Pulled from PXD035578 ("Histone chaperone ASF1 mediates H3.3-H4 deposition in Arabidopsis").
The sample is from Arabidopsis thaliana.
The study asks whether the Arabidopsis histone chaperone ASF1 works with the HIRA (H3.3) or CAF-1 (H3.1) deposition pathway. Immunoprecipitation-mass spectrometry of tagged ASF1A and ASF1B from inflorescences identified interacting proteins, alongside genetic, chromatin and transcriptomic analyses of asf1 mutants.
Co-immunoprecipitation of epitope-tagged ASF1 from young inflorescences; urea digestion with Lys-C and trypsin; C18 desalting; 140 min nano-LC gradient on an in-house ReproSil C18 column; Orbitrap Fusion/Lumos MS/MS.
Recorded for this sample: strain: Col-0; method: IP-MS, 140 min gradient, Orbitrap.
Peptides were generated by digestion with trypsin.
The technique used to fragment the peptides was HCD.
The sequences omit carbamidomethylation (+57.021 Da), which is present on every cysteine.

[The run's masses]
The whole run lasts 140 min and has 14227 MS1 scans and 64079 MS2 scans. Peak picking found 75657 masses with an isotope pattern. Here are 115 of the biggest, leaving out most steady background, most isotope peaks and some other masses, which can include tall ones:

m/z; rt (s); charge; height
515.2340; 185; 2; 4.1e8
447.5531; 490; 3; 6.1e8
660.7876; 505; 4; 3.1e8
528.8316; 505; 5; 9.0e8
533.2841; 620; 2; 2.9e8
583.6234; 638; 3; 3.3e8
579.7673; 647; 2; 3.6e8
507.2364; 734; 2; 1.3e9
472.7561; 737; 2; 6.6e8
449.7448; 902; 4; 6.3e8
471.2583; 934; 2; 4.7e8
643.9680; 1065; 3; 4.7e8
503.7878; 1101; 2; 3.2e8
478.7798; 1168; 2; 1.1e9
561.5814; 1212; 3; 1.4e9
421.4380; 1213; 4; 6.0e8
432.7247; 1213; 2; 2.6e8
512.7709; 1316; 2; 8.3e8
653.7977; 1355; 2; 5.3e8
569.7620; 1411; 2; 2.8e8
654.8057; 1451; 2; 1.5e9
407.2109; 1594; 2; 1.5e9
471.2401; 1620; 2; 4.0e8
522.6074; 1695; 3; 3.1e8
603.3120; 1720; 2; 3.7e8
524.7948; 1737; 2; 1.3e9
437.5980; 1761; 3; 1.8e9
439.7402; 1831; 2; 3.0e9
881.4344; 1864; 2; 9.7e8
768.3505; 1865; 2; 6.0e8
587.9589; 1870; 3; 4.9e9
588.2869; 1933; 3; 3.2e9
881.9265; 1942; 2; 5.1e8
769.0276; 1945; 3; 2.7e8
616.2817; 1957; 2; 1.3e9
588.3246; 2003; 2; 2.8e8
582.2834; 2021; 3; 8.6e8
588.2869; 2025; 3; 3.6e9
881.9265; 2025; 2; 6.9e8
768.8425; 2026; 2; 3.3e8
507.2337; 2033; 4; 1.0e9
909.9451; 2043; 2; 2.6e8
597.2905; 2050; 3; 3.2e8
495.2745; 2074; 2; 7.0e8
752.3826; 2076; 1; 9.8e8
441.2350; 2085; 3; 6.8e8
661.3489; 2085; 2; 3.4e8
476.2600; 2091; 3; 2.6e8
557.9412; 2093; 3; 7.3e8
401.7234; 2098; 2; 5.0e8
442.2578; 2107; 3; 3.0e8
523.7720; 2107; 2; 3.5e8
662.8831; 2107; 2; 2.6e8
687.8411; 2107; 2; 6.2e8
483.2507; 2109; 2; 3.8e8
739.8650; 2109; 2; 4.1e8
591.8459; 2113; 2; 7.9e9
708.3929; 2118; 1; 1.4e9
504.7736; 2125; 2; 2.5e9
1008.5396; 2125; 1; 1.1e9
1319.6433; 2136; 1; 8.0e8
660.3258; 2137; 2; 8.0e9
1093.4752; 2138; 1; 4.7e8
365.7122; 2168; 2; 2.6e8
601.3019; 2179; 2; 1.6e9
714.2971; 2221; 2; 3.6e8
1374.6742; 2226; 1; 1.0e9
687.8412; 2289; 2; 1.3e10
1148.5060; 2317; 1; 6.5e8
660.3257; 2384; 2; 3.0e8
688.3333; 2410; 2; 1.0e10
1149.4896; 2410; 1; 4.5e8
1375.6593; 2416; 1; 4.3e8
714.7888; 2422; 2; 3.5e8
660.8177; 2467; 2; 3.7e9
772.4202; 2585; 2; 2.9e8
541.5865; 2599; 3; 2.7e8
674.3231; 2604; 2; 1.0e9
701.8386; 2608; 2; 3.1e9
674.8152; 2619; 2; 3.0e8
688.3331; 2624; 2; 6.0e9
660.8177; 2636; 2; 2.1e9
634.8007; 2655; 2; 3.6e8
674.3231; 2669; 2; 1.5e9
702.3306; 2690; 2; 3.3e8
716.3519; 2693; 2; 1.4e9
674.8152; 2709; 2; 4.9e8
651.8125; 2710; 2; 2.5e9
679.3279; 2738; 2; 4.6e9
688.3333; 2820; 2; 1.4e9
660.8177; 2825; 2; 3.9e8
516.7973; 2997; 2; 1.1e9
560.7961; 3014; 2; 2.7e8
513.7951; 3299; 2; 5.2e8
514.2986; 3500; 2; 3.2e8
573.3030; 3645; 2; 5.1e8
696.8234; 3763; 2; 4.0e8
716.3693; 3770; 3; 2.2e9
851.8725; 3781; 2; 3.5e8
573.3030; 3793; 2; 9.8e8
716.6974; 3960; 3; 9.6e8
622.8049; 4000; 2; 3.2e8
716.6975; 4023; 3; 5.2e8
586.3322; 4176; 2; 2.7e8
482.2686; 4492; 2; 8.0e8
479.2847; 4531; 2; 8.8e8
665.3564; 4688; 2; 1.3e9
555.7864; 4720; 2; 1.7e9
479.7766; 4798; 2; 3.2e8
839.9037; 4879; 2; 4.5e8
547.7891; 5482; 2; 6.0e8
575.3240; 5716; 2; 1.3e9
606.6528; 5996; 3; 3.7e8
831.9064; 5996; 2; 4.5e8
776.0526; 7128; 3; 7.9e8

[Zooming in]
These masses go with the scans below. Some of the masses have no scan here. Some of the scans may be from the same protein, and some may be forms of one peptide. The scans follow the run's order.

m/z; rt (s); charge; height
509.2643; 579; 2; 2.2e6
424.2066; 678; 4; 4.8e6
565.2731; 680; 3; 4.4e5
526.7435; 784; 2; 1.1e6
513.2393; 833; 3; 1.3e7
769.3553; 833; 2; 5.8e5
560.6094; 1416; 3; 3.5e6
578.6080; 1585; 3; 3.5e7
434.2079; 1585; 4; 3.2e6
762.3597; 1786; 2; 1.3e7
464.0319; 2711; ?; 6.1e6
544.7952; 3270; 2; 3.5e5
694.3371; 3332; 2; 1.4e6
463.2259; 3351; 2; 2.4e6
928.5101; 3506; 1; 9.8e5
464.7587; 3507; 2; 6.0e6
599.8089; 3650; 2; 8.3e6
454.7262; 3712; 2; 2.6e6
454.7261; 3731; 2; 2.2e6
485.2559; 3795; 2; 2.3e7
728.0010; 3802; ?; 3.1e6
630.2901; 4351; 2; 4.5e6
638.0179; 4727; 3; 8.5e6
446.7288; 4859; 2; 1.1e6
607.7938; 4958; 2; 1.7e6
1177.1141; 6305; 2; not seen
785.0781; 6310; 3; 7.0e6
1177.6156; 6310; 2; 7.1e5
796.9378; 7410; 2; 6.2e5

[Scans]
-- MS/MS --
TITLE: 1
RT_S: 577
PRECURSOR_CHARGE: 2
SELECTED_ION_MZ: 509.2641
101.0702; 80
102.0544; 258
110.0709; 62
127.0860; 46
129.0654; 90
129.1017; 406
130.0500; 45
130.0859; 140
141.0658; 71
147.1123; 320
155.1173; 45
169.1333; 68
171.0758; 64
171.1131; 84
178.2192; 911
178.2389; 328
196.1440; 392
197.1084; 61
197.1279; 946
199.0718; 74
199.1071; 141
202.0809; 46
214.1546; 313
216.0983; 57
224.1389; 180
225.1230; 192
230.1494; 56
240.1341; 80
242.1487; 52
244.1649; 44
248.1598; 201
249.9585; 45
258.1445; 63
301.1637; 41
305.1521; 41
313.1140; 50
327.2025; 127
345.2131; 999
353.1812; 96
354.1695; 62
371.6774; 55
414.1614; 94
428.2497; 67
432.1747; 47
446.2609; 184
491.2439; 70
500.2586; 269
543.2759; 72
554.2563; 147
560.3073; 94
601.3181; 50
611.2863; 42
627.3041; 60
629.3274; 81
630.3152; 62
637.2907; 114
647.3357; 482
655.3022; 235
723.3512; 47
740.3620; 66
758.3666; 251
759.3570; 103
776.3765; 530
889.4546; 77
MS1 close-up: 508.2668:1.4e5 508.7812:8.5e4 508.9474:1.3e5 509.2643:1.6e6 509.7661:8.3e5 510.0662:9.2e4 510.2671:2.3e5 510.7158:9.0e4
Marked peaks:
ion	m/z
y1	147.1123
y2	248.1598
y3	345.2131
y4	446.2609
y5	560.3073
y6	647.3357
y7	776.3765
y8	889.4546
b2	242.1487
y1-H2O	129.1017
y1-NH3	130.0859
y2-H2O	230.1494
y3-H2O	327.2025
y4-H2O	428.2497
y5-NH3	543.2759
y6-H2O	629.3274
y6-NH3	630.3152
y7-H2O	758.3666
y7-NH3	759.3570
b2-H2O	224.1389
b2-NH3	225.1230
b3-H2O	353.1812
b3-NH3	354.1695
b5-H2O	554.2563
b6-H2O	655.3022
a1	101.0702
a2	214.1546
p-H2O++	500.2586
internal TP-CO	171.1131
internal TP	199.1071
internal SN	202.0809
internal NT	216.0983
internal ESNT	432.1747
immonium E	102.0544
Rank 1: QLESNTPTK
P(correct): 0.99

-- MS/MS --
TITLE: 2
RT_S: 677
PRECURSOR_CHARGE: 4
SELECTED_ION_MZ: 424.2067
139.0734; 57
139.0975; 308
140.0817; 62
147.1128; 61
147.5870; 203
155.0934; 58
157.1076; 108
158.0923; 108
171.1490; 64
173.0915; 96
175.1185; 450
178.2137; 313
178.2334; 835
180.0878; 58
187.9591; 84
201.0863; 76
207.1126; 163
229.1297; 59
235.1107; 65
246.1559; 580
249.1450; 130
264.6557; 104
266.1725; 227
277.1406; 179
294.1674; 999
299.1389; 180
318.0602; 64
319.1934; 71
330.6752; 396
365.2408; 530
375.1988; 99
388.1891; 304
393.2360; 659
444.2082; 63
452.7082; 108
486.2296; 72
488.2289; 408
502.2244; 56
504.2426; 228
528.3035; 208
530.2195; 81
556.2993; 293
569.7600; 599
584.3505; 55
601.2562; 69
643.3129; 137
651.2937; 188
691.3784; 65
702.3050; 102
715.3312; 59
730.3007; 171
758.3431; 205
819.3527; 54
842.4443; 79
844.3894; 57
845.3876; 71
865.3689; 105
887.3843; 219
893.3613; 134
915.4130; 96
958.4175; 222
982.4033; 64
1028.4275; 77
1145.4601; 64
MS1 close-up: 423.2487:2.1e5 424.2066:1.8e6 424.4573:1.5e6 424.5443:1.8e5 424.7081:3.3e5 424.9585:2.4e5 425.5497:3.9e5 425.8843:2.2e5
Marked peaks:
ion	m/z
y1	175.1185
y2	246.1559
y3	375.1988
y4	504.2426
y5++	330.6752
y6++	388.1891
y7++	452.7082
y8++	488.2289
y9++	569.7600
y10++	651.2937
b2	294.1674
b2++	147.5870
b3	393.2360
b4	556.2993
y1-H2O	157.1076
y1-NH3	158.0923
y2-NH3	229.1297
y4-H2O	486.2296
y5-NH3	643.3129
y6-NH3	758.3431
y7-NH3	887.3843
y8-NH3	958.4175
b2-NH3	277.1406
b2-NH3++	139.0734
a2	266.1725
a3	365.2408
a4	528.3035
internal AE-CO	173.0915
internal AE	201.0863
internal EDRE	530.2195
Rank 1: RHVYYAEDREEAR
P(correct): 0.99

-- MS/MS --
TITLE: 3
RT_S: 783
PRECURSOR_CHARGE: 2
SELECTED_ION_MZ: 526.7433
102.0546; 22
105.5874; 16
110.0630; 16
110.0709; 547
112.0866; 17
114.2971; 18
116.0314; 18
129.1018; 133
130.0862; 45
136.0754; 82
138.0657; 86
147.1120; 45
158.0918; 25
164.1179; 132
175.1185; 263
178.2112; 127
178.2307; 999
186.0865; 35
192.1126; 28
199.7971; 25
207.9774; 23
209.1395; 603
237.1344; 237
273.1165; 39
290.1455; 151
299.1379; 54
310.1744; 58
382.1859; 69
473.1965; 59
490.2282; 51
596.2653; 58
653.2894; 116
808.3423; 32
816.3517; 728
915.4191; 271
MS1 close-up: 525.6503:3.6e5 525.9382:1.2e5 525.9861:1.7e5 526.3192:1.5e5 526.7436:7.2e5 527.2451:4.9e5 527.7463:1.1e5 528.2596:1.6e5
Marked peaks:
ion	m/z
y1	175.1185
y2	290.1455
y4	490.2282
y5	653.2894
y6	816.3517
y7	915.4191
b2	237.1344
y1-NH3	158.0918
y2-NH3	273.1165
y4-NH3	473.1965
b3-H2O	382.1859
a2	209.1395
immonium E	102.0546
immonium H	110.0709
immonium R-NH3	112.0866
immonium Y	136.0754
Rank 1: HVYYAEDR
P(correct): 0.99

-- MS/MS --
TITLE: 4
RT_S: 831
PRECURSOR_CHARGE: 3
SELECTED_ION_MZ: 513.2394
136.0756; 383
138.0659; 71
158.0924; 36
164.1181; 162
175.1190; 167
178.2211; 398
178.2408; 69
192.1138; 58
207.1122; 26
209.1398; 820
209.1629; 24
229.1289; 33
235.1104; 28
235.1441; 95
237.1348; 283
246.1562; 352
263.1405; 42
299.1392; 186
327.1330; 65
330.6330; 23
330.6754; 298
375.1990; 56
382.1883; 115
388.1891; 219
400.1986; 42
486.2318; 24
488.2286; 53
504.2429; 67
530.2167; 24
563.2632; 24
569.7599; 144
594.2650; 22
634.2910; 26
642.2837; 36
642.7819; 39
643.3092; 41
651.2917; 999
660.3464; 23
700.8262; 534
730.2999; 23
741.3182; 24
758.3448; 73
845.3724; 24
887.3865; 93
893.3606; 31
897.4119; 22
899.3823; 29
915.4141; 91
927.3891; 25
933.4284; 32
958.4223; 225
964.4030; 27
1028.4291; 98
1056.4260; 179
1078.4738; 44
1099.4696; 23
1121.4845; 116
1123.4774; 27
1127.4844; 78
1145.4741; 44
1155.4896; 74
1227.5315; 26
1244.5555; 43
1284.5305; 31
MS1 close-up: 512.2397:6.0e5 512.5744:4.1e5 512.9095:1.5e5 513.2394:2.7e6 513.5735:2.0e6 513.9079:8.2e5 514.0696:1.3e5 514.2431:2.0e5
Against scan 2, the neutral mass is about 156.10 Da lighter. The peaks in common include that scan's y2, y3, y4, y5++, y6++, y8++, y9++ and y10++. Shifted by that mass: that scan's b3 to 237.1348 (b2 here), b4 to 400.1986 (b3 here).
Marked peaks:
ion	m/z
y1	175.1190
y2	246.1562
y3	375.1990
y4	504.2429
y5	660.3464
y5++	330.6754
y6++	388.1891
y8++	488.2286
y9++	569.7599
y10++	651.2917
y11++	700.8262
b2	237.1348
b3	400.1986
b4	563.2632
y1-NH3	158.0924
y2-NH3	229.1289
y4-H2O	486.2318
y6-NH3	758.3448
y7-NH3	887.3865
y8-NH3	958.4223
y9-NH3	1121.4845
y10-H2O++	642.2837
y10-NH3++	642.7819
b3-H2O	382.1883
a2	209.1398
internal YA-CO	207.1122
internal YA	235.1104
internal VY-CO	235.1441
internal VY	263.1405
internal YY-CO	299.1392
internal YY	327.1330
immonium Y	136.0756
Rank 1: HVYYAEDREEAR
P(correct): 0.99

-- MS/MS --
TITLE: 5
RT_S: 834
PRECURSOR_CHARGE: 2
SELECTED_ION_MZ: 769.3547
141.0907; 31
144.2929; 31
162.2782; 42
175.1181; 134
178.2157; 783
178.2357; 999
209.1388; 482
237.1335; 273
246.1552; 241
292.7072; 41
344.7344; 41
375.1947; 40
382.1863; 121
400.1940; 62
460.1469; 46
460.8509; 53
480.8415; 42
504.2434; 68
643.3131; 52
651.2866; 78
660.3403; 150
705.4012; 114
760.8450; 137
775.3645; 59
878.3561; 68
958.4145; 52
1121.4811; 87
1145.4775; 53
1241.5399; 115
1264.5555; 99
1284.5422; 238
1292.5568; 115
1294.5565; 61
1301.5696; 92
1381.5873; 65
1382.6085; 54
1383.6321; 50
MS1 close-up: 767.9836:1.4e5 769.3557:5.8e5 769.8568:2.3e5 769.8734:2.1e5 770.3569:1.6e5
The same neutral mass as scan 4, in a different charge state and at about the same time. Shared peaks include scan 4's b2, b3, y1, y2, y3, y4, y5 and y10++.
Marked peaks:
ion	m/z
y1	175.1181
y2	246.1552
y3	375.1947
y4	504.2434
y5	660.3403
y6	775.3645
y10	1301.5696
y10++	651.2866
b2	237.1335
b3	400.1940
b7	878.3561
b10	1292.5568
y5-NH3	643.3131
y8-NH3	958.4145
y9-NH3	1121.4811
y10-NH3	1284.5422
y11-H2O	1382.6085
b3-H2O	382.1863
a2	209.1388
a10	1264.5555
p-NH3++	760.8450
Rank 1: HVYYAEDREEAR
P(correct): 0.99

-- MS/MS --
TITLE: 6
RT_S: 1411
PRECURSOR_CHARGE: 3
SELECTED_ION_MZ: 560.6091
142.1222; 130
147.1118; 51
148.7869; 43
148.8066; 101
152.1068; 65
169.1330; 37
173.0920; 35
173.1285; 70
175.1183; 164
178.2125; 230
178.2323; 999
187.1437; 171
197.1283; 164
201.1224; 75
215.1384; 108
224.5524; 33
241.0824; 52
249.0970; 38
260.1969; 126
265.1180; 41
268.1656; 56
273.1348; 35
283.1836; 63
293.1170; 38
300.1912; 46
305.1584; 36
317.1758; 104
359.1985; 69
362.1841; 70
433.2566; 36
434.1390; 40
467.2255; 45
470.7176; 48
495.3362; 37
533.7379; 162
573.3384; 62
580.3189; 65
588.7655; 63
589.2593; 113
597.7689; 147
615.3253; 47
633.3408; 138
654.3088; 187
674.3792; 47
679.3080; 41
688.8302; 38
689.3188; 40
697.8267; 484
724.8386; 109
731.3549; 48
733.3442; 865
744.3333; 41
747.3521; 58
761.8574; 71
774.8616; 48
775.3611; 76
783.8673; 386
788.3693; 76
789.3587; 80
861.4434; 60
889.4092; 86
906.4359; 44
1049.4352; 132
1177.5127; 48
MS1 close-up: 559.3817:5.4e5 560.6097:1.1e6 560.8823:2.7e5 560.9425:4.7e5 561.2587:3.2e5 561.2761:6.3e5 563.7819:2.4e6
Marked peaks:
ion	m/z
y1	175.1183
y5	633.3408
y5++	317.1758
y8	906.4359
y9++	533.7379
y10++	597.7689
y11++	654.3088
y12++	697.8267
y13++	733.3442
y14++	783.8673
b2	215.1384
y5-H2O	615.3253
y7-NH3	788.3693
y8-NH3	889.4092
y9-NH3	1049.4352
y10-NH3	1177.5127
y10-H2O++	588.7655
y10-NH3++	589.2593
y12-NH3++	689.3188
y13-NH3++	724.8386
y14-H2O++	774.8616
y14-NH3++	775.3611
b2-H2O	197.1283
b3-H2O	268.1656
a2	187.1437
internal TA	173.0920
internal SL-CO	173.1285
internal SL	201.1224
Rank 1: LTASLQCTGDQSSRR
P(correct): 0.99

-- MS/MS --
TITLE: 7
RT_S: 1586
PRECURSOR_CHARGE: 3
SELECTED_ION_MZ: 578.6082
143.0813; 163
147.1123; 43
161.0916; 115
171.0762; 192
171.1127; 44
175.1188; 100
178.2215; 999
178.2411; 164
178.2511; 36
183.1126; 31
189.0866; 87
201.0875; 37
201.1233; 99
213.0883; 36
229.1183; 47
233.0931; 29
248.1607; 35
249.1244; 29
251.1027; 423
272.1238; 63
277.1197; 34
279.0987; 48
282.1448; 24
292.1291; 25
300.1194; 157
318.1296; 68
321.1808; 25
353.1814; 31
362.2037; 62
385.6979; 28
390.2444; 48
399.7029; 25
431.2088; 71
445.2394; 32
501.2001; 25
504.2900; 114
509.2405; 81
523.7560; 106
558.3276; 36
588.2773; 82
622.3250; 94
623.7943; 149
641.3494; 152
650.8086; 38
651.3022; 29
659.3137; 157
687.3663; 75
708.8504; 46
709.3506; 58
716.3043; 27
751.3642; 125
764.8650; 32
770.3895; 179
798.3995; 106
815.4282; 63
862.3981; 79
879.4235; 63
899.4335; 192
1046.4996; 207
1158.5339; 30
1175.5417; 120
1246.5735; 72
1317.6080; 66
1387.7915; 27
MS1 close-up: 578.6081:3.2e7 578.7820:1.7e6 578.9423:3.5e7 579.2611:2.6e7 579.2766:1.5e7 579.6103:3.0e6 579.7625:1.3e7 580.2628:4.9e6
Marked peaks:
ion	m/z
y1	175.1188
y3	390.2444
y4	504.2900
y5	641.3494
y5++	321.1808
y6	770.3895
y6++	385.6979
y7	899.4335
y8	1046.4996
y8++	523.7560
y9	1175.5417
y9++	588.2773
y10	1246.5735
y10++	623.7943
y11	1317.6080
y11++	659.3137
y12++	708.8504
b2	189.0866
b3	318.1296
b13++	716.3043
y11-NH3++	650.8086
y13-NH3++	764.8650
b2-H2O	171.0762
b3-H2O	300.1194
a2	161.0916
internal AA	143.0813
internal VA	171.1127
internal AE	201.0875
internal EV-CO	201.1233
internal EV	229.1183
internal EF-CO	249.1244
internal AAE	272.1238
internal EF	277.1197
y12++ isotope	709.3506
Rank 1: STEVAAEFEEHNSKR
P(correct): 0.99
Probable second peptide in the scan: DYQELM[+15.9949]NTK [z=2] - y1 147.1123, y2 248.1607, b2 279.0987, y3 362.2037, y4 509.2405, y5 622.3250, y6 751.3642, y7 879.4235

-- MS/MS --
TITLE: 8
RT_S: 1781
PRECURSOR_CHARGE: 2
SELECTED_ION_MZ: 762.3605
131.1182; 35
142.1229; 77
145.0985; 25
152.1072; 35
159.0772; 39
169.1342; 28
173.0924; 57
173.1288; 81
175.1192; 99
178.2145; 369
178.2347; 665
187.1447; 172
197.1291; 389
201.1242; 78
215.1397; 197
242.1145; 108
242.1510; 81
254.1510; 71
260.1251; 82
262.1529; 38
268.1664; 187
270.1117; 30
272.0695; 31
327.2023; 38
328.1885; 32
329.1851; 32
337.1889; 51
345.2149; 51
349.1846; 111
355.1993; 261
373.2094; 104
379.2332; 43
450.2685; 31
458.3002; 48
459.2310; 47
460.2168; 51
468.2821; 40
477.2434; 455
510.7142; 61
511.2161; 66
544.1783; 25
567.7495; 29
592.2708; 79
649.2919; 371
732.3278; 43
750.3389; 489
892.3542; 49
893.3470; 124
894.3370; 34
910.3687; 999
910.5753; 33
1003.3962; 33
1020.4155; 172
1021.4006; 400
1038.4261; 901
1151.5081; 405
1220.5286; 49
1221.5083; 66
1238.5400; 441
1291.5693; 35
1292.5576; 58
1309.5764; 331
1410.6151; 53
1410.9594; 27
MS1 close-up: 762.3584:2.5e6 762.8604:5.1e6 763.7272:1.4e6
Compared with scan 6, this peptide measures about 156.10 Da lighter. Recurring here: that scan's b2 and y1. Moved by the same mass: that scan's y5 to 477.2434 (y4 here), y8 to 750.3389 (y7 here).
Marked peaks:
ion	m/z
y1	175.1192
y2	262.1529
y3	349.1846
y4	477.2434
y5	592.2708
y6	649.2919
y7	750.3389
y8	910.3687
y9	1038.4261
y10	1151.5081
y11	1238.5400
y12	1309.5764
y13	1410.6151
b2	215.1397
b4	373.2094
y4-H2O	459.2310
y4-NH3	460.2168
y7-H2O	732.3278
y8-H2O	892.3542
y8-NH3	893.3470
y9-H2O	1020.4155
y9-NH3	1021.4006
y9-H2O++	510.7142
y10-NH3++	567.7495
y11-H2O	1220.5286
y11-NH3	1221.5083
y12-H2O	1291.5693
y12-NH3	1292.5576
b2-H2O	197.1291
b3-H2O	268.1664
b4-H2O	355.1993
b5-H2O	468.2821
a2	187.1447
a4	345.2149
internal TA-CO	145.0985
internal AS	159.0772
internal TA	173.0924
internal SL-CO	173.1288
internal SL	201.1242
internal TAS-H2O	242.1145
internal LQ	242.1510
internal TAS	260.1251
internal SLQ	329.1851
y9-H2O++ isotope	511.2161
Rank 1: LTASLQCTGDQSSR
P(correct): 0.99

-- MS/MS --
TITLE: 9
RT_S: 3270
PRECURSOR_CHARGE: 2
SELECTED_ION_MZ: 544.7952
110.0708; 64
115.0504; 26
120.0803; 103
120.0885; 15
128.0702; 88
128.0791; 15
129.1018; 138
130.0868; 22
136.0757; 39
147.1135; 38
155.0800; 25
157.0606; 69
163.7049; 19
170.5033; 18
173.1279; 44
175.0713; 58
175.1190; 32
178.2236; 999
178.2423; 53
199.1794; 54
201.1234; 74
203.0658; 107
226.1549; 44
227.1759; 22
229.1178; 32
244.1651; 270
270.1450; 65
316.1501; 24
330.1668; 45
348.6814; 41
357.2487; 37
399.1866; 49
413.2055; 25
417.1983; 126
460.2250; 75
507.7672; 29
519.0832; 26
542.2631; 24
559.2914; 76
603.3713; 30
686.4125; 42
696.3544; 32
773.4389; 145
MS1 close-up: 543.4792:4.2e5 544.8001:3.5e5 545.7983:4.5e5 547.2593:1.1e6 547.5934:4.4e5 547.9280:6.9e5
Marked peaks:
ion	m/z
y1	147.1135
y2	244.1651
y3	357.2487
y6	686.4125
y7	773.4389
b2	203.0658
b3	316.1501
y1-H2O	129.1018
y1-NH3	130.0868
y2-H2O	226.1549
a2	175.0713
internal TVE	330.1668
internal DIST	417.1983
Rank 1: SDISTVEIPK
P(correct): 0.99

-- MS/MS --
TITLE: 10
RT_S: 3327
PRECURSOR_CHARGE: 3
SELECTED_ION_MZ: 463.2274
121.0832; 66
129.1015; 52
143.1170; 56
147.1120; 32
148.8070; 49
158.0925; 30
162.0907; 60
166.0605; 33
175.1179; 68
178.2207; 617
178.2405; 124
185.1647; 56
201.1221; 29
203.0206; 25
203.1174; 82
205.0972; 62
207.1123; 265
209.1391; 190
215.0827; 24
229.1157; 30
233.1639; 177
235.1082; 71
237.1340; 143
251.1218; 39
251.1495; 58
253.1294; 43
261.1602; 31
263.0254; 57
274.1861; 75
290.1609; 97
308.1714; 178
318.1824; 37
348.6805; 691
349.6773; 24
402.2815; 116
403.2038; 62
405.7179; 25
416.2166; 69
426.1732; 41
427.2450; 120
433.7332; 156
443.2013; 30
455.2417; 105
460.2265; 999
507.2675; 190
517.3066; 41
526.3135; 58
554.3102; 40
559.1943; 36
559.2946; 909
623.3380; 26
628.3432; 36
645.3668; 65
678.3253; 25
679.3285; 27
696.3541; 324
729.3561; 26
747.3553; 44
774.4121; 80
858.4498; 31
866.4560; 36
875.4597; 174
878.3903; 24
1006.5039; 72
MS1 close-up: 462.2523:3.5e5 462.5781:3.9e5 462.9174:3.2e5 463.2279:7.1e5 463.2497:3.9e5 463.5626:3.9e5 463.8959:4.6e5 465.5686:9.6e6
Marked peaks:
ion	m/z
y1	147.1120
y3	402.2815
y4	517.3066
y5	645.3668
y6	774.4121
y7	875.4597
y8	1006.5039
b2	235.1082
y1-H2O	129.1015
y5-NH3	628.3432
a2	207.1123
Rank 1: FSFMTEQDVRK
P(correct): 0.90

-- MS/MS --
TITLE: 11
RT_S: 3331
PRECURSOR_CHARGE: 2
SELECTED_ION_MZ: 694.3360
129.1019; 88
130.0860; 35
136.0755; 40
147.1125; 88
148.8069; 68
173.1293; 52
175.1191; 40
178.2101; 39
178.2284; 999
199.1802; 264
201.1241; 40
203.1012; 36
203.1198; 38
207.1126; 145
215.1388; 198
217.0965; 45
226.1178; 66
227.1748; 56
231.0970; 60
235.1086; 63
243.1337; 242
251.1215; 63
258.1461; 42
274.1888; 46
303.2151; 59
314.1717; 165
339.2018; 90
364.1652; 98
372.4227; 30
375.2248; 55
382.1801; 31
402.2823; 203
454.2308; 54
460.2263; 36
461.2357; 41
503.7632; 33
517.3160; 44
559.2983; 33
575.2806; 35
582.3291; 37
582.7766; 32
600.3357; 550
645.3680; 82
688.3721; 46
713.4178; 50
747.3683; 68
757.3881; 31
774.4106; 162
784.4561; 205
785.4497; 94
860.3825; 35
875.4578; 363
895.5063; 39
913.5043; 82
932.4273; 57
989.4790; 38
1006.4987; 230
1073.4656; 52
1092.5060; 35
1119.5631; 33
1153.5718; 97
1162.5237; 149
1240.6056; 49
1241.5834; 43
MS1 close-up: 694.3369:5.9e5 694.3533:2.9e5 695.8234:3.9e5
Same neutral mass as scan 10, at another charge and at about the same time. Shared peaks include that scan's b2, y1, y3, y4, y5, y6, y7 and y8.
Marked peaks:
ion	m/z
y1	147.1125
y2	303.2151
y3	402.2823
y4	517.3160
y5	645.3680
y6	774.4106
y7	875.4578
y8	1006.4987
y9	1153.5718
y10	1240.6056
b2	235.1086
b3	382.1801
b10	1241.5834
y1-H2O	129.1019
y1-NH3	130.0860
y6-NH3	757.3881
y8-NH3	989.4790
b2-H2O	217.0965
b3-H2O	364.1652
a2	207.1126
Rank 1: FSFMTEQDVRK
P(correct): 0.99

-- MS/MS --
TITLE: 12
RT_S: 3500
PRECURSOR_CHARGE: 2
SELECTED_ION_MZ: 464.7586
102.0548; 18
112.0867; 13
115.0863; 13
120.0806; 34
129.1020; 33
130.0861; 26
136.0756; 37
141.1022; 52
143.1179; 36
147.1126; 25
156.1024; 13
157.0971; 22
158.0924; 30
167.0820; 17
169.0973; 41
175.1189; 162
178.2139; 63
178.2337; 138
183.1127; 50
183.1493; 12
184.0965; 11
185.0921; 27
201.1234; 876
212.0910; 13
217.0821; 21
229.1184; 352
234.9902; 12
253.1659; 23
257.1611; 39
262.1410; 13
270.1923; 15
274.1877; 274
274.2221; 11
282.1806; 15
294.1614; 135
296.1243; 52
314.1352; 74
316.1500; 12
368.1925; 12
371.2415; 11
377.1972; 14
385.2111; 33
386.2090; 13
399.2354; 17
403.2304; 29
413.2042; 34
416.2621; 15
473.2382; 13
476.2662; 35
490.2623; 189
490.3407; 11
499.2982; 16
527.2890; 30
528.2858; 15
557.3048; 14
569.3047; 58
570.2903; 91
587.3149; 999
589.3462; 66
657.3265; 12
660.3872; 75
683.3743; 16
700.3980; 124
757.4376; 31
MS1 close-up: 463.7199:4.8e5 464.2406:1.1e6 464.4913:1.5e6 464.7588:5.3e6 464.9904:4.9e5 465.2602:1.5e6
Marked peaks:
ion	m/z
y1	175.1189
y2	274.1877
y3	403.2304
y4	490.2623
y5	587.3149
y5++	294.1614
y6	700.3980
b2	229.1184
y1-NH3	158.0924
y2-NH3	257.1611
y4-NH3	473.2382
y5-H2O	569.3047
y5-NH3	570.2903
y6-NH3	683.3743
a2	201.1234
internal PS-CO	157.0971
internal PS-H2O	167.0820
internal PS	185.0921
internal SE	217.0821
internal PSE-H2O	296.1243
internal PSE	314.1352
internal SEV	316.1500
internal PSEV	413.2042
immonium E	102.0548
immonium R-NH3	112.0867
Rank 1: DLLPSEVR
P(correct): 0.98

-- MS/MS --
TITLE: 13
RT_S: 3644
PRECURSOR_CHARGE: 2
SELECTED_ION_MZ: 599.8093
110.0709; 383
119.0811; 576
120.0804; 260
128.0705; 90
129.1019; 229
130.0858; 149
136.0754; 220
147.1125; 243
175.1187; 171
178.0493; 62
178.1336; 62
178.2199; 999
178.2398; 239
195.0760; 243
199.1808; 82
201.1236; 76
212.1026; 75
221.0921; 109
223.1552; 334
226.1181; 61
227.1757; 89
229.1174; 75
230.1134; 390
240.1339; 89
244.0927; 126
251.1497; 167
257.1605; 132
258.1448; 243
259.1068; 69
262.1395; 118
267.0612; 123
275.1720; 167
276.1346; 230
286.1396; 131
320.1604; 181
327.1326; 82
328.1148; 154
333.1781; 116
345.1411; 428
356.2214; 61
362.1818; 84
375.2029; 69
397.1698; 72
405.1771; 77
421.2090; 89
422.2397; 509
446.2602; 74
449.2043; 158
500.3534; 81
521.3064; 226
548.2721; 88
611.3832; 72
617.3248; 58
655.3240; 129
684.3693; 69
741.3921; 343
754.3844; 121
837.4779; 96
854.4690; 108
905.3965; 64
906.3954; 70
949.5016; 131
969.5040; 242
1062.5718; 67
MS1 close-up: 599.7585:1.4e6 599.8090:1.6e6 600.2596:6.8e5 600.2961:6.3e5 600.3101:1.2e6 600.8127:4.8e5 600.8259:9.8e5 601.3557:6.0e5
Marked peaks:
ion	m/z
y1	147.1125
y2	275.1720
y3	422.2397
y4	521.3064
y5	684.3693
y6	741.3921
y7	854.4690
y8	969.5040
b2	230.1134
b3	345.1411
y1-H2O	129.1019
y1-NH3	130.0858
y2-H2O	257.1605
y2-NH3	258.1448
b2-H2O	212.1026
b3-H2O	327.1326
b3-NH3	328.1148
internal DIG	286.1396
internal GYV	320.1604
internal VFQ	375.2029
internal DIGY	449.2043
immonium F	120.0804
immonium Y	136.0754
Rank 1: TQDIGYVFQK
P(correct): 0.99
Probable second peptide in the scan: HIEFQVLADK [z=2] - b2 251.1497, y2 262.1395, y3 333.1781, y4 446.2602, b5 655.3240, b6 754.3844, y8 949.5016

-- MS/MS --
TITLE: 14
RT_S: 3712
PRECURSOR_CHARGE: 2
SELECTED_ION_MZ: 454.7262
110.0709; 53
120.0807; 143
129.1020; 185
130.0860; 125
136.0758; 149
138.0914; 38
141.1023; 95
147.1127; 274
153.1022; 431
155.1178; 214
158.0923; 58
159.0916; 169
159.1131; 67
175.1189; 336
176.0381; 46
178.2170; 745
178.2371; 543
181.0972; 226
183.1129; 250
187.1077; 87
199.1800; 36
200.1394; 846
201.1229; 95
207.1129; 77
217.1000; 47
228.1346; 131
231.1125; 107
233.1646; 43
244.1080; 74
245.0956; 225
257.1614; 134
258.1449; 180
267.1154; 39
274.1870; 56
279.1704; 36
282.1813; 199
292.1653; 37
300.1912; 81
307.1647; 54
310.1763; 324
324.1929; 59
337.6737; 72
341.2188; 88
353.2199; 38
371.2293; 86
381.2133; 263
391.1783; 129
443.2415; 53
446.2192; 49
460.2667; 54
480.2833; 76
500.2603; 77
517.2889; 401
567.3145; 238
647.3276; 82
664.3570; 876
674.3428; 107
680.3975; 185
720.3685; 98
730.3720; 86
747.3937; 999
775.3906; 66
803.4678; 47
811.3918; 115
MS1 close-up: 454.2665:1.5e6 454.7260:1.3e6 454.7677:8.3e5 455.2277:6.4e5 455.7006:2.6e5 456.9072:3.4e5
Marked peaks:
ion	m/z
y1	175.1189
y2	274.1870
y3	460.2667
y4	517.2889
y5	664.3570
y6	811.3918
b2	245.0956
y1-NH3	158.0923
y2-NH3	257.1614
y3-NH3	443.2415
y4-NH3	500.2603
y5-NH3	647.3276
y6-CH4SO	747.3937
b2-CH4SO	181.0972
a2	217.1000
internal FGW	391.1783
immonium F	120.0807
immonium W	159.0916
Rank 1: PM[+15.9949]FGWVR
P(correct): 0.99

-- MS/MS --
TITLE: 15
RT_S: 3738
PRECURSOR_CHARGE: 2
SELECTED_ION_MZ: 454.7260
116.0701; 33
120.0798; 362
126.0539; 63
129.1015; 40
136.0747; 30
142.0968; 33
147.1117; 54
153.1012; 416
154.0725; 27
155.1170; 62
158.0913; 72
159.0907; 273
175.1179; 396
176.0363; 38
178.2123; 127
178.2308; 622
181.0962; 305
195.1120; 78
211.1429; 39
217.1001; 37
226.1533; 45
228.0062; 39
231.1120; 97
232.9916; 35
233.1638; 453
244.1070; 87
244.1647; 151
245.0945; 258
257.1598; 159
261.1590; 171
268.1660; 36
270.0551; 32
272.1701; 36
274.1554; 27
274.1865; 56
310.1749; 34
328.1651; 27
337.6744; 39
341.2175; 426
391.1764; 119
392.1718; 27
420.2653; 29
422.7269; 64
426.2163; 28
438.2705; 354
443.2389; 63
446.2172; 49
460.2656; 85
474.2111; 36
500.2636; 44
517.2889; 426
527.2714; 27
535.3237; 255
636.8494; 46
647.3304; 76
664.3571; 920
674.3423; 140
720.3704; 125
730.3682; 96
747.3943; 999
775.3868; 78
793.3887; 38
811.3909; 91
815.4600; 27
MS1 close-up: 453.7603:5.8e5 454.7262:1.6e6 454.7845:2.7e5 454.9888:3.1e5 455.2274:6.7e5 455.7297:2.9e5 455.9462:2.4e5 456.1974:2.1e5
The same precursor as scan 14 and at about the same time. The peaks in common include scan 14's b2, y1, y2, y3, y4, y5 and y6.
Marked peaks:
ion	m/z
y1	175.1179
y2	274.1865
y3	460.2656
y4	517.2889
y5	664.3571
y6	811.3909
b2	245.0945
y1-NH3	158.0913
y2-NH3	257.1598
y3-NH3	443.2389
y4-NH3	500.2636
y5-NH3	647.3304
y6-CH4SO	747.3943
b2-CH4SO	181.0962
b3-CH4SO	328.1651
a2	217.1001
p-CH4SO++	422.7269
internal FGW	391.1764
immonium F	120.0798
immonium W	159.0907
Rank 1: PM[+15.9949]FGWVR
P(correct): 0.99

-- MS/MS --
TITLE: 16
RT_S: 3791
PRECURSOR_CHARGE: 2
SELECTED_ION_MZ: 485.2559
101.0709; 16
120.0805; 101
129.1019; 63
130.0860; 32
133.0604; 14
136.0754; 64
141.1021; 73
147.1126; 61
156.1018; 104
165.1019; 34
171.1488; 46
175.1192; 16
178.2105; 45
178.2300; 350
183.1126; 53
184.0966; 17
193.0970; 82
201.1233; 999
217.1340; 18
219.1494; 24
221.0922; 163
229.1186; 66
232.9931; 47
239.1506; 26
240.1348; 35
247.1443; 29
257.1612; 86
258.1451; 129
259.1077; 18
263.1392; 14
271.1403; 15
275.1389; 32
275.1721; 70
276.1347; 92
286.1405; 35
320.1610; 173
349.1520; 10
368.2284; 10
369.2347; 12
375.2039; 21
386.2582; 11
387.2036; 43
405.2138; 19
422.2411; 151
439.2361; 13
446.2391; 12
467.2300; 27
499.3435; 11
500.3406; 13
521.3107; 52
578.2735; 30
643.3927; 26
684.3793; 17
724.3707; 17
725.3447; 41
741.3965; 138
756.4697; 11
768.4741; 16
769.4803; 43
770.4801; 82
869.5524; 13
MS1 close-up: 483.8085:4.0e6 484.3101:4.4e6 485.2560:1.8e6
Relative to scan 13, this peptide measures about 229.11 Da lighter. Shared peaks include scan 13's y1, y2, y3, y4, y5 and y6.
Marked peaks:
ion	m/z
y1	147.1126
y2	275.1721
y3	422.2411
y4	521.3107
y5	684.3793
y6	741.3965
b2	229.1186
b3	286.1405
y1-H2O	129.1019
y1-NH3	130.0860
y2-H2O	257.1612
y3-NH3	405.2138
y6-NH3	724.3707
a2	201.1233
a3	258.1451
internal GY-CO	193.0970
internal VF-CO	219.1494
internal GY	221.0922
internal VF	247.1443
internal YV	263.1392
internal FQ	276.1347
internal GYV	320.1610
internal VFQ	375.2039
internal GYVF	467.2300
immonium Q	101.0709
immonium F	120.0805
immonium Y	136.0754
Rank 1: DIGYVFQK
P(correct): 0.99

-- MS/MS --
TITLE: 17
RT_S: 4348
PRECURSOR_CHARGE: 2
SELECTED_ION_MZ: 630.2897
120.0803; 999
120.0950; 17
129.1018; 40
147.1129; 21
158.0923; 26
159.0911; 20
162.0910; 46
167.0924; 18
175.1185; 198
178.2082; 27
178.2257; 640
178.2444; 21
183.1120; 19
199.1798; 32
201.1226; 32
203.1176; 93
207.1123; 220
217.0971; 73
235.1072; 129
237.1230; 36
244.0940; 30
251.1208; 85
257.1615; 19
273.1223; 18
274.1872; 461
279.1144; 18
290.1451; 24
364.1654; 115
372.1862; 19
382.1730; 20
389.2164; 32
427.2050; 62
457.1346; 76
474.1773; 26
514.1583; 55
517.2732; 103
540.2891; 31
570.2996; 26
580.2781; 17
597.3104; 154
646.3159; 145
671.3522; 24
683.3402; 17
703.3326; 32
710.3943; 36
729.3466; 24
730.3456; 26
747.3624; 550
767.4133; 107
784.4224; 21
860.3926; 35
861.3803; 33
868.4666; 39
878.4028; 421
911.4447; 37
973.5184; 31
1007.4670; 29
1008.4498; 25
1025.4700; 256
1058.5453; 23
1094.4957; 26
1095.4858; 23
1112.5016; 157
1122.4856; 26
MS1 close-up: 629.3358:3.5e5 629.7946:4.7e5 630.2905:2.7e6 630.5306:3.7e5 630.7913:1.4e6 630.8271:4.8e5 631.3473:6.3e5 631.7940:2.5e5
Against scan 11, this peptide measures about 128.09 Da lighter. Shared peaks include that scan's b2 and b3. Moved by the same mass: that scan's y2 to 175.1185 (y1 here), y3 to 274.1872 (y2 here), y4 to 389.2164 (y3 here), y5 to 517.2732 (y4 here), y6 to 646.3159 (y5 here).
Marked peaks:
ion	m/z
y1	175.1185
y2	274.1872
y3	389.2164
y4	517.2732
y5	646.3159
y6	747.3624
y7	878.4028
y8	1025.4700
y9	1112.5016
b2	235.1072
b3	382.1730
y1-NH3	158.0923
y2-NH3	257.1615
y3-NH3	372.1862
y6-H2O	729.3466
y7-H2O	860.3926
y7-NH3	861.3803
y8-H2O	1007.4670
y8-NH3	1008.4498
y9-H2O	1094.4957
y9-NH3	1095.4858
b2-H2O	217.0971
b3-H2O	364.1654
a2	207.1123
internal QD	244.0940
internal FM-CO	251.1208
internal FM	279.1144
immonium F	120.0803
Rank 1: FSFMTEQDVR
P(correct): 0.99

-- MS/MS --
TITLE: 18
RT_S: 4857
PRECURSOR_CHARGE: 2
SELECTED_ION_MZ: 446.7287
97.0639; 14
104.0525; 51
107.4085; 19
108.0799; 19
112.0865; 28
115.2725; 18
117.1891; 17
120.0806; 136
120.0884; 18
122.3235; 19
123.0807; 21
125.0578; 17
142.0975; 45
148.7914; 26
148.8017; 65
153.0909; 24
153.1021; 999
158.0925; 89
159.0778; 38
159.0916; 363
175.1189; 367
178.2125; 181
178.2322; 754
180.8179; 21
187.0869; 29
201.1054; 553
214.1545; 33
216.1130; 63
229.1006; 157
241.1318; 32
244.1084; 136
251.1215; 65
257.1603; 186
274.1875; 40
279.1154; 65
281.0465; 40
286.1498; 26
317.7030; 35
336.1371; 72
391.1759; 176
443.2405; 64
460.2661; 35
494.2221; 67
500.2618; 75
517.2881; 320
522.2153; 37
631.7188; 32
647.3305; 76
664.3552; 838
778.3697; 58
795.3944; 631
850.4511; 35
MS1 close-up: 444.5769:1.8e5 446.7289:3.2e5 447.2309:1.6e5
Relative to scan 15, this peptide measures about 15.99 Da lighter. Shared peaks include that scan's y1, y2, y3, y4 and y5. Shifted by that mass: scan 15's b2 to 229.1006, y6 to 795.3944.
Marked peaks:
ion	m/z
y1	175.1189
y2	274.1875
y3	460.2661
y4	517.2881
y5	664.3552
y6	795.3944
b2	229.1006
y1-NH3	158.0925
y2-NH3	257.1603
y3-NH3	443.2405
y4-NH3	500.2618
y5-NH3	647.3305
y6-NH3	778.3697
a2	201.1054
internal GW-CO	216.1130
internal GW	244.1084
internal MF-CO	251.1215
internal MF	279.1154
internal MFG	336.1371
internal FGW	391.1759
internal MFGW	522.2153
immonium M	104.0525
immonium R-NH3	112.0865
immonium F	120.0806
immonium W	159.0916
Rank 1: PMFGWVR
P(correct): 0.99

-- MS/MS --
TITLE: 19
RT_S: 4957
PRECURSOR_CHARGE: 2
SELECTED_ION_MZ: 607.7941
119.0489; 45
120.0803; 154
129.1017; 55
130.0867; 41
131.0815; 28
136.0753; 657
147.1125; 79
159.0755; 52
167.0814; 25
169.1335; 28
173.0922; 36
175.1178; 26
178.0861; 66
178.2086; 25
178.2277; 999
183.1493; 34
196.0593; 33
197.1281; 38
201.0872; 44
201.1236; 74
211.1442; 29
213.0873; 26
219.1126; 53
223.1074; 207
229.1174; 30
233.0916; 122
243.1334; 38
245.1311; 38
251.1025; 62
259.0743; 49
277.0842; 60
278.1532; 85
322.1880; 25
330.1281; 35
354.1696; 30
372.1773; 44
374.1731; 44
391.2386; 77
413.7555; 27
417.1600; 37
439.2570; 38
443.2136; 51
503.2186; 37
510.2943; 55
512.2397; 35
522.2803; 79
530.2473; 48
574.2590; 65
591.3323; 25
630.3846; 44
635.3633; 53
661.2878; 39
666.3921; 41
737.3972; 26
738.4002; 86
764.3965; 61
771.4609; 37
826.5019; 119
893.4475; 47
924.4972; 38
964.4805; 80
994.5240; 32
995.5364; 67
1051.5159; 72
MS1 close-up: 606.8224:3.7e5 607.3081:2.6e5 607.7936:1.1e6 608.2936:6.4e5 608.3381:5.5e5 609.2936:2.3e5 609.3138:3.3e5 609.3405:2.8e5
Marked peaks:
ion	m/z
y1	147.1125
y2	278.1532
y3	391.2386
y4	522.2803
y5	635.3633
y6	764.3965
y7	893.4475
y8	964.4805
y9	1051.5159
b2	251.1025
y1-H2O	129.1017
y1-NH3	130.0867
b2-H2O	233.0916
a2	223.1074
internal AEE	330.1281
internal EEL	372.1773
internal ELM	374.1731
internal SAEE	417.1600
internal AEEL	443.2136
internal EELM	503.2186
immonium Y	136.0753
Rank 1: YSAEELMIMK
P(correct): 0.99

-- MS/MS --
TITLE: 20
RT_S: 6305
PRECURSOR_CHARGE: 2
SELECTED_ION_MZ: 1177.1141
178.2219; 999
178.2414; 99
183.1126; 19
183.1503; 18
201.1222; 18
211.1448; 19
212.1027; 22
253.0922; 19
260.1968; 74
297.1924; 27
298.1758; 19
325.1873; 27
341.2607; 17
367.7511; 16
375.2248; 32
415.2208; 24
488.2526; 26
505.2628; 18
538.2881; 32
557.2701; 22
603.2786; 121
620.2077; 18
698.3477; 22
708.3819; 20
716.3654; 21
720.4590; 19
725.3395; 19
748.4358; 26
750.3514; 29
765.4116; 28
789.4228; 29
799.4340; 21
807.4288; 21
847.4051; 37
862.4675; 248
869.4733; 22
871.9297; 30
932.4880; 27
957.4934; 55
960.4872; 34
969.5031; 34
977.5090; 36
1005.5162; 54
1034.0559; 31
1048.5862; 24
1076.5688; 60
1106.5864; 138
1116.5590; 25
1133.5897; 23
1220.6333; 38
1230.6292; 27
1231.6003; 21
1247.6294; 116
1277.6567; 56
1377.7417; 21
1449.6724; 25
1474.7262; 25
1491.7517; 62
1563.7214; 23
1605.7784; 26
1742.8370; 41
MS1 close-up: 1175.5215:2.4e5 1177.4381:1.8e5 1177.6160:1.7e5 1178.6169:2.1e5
Marked peaks:
ion	m/z
y2	260.1968
y3	375.2248
y4	538.2881
y6	708.3819
y7	765.4116
y8	862.4675
y10	1106.5864
y11	1220.6333
y12	1277.6567
y15	1605.7784
y16	1742.8370
y16++	871.9297
b2	201.1222
b7	748.4358
b9	977.5090
b10	1076.5688
b11	1133.5897
b12	1247.6294
b14	1491.7517
b2-H2O	183.1126
b9-NH3	960.4872
b11-NH3	1116.5590
b12-NH3	1230.6292
b14-NH3	1474.7262
internal PGG	212.1027
internal SPI	298.1758
internal PGGL	325.1873
internal PGGLY	488.2526
internal LYDL	505.2628
internal PGGLYD	603.2786
Rank 1: VTSPILHDNVGNPFPGGLYDLK
P(correct): 0.99

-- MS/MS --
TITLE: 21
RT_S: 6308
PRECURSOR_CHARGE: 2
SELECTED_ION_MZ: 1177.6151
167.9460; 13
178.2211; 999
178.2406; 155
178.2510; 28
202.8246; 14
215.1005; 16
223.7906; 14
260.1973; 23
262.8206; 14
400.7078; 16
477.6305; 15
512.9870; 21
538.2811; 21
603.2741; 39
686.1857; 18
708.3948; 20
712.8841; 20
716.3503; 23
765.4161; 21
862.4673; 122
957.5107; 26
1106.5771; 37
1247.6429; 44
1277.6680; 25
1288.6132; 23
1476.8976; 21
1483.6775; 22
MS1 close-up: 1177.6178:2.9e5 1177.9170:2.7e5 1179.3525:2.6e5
Marked peaks:
ion	m/z
y2	260.1973
y4	538.2811
y6	708.3948
y7	765.4161
y8	862.4673
y10	1106.5771
y12	1277.6680
b12	1247.6429
Rank 1: VTSPILHDNVGNPFPGGLYDLK at M+1
P(correct): 0.90

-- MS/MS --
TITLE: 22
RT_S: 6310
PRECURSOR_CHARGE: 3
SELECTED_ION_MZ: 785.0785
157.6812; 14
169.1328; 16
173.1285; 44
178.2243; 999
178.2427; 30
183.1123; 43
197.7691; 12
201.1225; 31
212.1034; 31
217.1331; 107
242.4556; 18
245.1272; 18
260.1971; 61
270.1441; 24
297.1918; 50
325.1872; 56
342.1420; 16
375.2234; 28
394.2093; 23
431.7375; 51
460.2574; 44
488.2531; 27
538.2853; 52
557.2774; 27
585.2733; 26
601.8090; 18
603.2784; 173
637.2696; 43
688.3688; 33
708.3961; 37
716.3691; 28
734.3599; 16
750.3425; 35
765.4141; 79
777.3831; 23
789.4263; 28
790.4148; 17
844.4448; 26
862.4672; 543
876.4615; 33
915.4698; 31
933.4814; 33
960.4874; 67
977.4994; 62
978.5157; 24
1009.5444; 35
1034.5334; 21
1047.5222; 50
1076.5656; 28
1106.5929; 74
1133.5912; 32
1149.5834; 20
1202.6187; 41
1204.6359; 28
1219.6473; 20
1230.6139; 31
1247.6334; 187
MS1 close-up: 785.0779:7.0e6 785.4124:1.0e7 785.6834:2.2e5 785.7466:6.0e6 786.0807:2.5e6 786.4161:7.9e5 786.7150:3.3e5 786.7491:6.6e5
The same neutral mass as scan 20, in a different charge state and at about the same time. Recurring here: that scan's b12, y2, y3, y4, y6, y7, y8 and y10.
Marked peaks:
ion	m/z
y2	260.1971
y3	375.2234
y4	538.2853
y6	708.3961
y7	765.4141
y8	862.4672
y8++	431.7375
y9	1009.5444
y10	1106.5929
b2	201.1225
b9	977.4994
b10	1076.5656
b11	1133.5912
b12	1247.6334
b20++	1047.5222
y8-H2O	844.4448
y11-H2O	1202.6187
y11-H2O++	601.8090
b2-H2O	183.1123
b3-H2O	270.1441
b9-NH3	960.4874
b12-NH3	1230.6139
a2	173.1285
a12	1219.6473
internal NP	212.1034
internal PF-CO	217.1331
internal PF	245.1272
internal PGGL	325.1872
internal PGGLY	488.2531
internal PGGLYD	603.2784
Rank 1: VTSPILHDNVGNPFPGGLYDLK
P(correct): 0.99

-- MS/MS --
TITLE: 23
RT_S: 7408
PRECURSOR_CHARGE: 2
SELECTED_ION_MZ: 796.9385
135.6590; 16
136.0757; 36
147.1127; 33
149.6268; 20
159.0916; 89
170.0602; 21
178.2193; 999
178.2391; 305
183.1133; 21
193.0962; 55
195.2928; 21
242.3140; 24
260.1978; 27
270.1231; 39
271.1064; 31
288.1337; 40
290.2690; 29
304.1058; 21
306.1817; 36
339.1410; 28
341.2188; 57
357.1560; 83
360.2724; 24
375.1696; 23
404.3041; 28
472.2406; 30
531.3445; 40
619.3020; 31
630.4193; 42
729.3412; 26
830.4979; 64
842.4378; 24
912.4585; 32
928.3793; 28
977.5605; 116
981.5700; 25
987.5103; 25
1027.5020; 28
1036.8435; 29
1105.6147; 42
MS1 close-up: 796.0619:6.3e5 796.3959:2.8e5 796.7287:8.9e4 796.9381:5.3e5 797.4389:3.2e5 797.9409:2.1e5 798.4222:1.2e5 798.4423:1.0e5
Marked peaks:
ion	m/z
y1	147.1127
y2	260.1978
y5	531.3445
y6	630.4193
y8	830.4979
y9	977.5605
y10	1105.6147
b2	288.1337
b3	375.1696
b2-H2O	270.1231
b3-H2O	357.1560
immonium W	159.0916
Rank 1: WTSLQFAEVTAVLK
P(correct): 0.99

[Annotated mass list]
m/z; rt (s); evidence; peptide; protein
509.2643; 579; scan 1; QLESNTPTK; NRPA1
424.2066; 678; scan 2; RHVYYAEDREEAR; At3g60360
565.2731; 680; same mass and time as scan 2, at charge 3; RHVYYAEDREEAR; At3g60360
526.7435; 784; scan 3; HVYYAEDR; At3g60360
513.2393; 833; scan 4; HVYYAEDREEAR; At3g60360
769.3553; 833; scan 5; HVYYAEDREEAR; At3g60360
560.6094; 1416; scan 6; LTASLQCTGDQSSRR; At3g60360
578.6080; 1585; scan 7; STEVAAEFEEHNSKR; NRPA1
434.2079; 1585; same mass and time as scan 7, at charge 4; STEVAAEFEEHNSKR; NRPA1
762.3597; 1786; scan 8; LTASLQCTGDQSSR; At3g60360
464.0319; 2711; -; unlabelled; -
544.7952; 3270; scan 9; SDISTVEIPK; At3g60360
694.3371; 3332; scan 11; FSFMTEQDVRK; NRPA1
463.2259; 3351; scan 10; FSFMTEQDVRK; NRPA1
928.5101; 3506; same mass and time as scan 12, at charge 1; DLLPSEVR; NRPA1
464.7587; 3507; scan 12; DLLPSEVR; NRPA1
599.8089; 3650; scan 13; TQDIGYVFQK; At3g60360
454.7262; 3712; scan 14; PM[+15.9949]FGWVR; NRPA1
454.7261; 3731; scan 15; PM[+15.9949]FGWVR; NRPA1
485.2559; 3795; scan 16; DIGYVFQK; At3g60360
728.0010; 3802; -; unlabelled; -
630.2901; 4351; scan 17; FSFMTEQDVR; NRPA1
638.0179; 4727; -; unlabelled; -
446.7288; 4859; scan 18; PMFGWVR; NRPA1
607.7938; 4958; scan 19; YSAEELMIMK; At3g60360
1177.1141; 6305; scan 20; VTSPILHDNVGNPFPGGLYDLK; NRPA1
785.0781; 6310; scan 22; VTSPILHDNVGNPFPGGLYDLK; NRPA1
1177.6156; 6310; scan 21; VTSPILHDNVGNPFPGGLYDLK at M+1; NRPA1
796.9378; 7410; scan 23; WTSLQFAEVTAVLK; NRPA1

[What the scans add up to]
- Scans 1, 7, 10, 11, 12, 14, 15, 17, 18, 20, 21, 22 and 23: 8 peptides of DNA-directed RNA polymerase I subunit 1 (NRPA1, Q9SVY0). These scans cover residues 32-42, 48-69, 152-160, 190-203, 226-232 and 286-308 of its 1670 residues.
- Scans 2, 3, 4, 5, 6, 8, 9, 13, 16 and 19: 9 peptides of Probable U3 small nucleolar RNA-associated protein 11 (At3g60360, Q9M223). These scans cover residues 86-105, 116-142 and 152-161 of its 228 residues.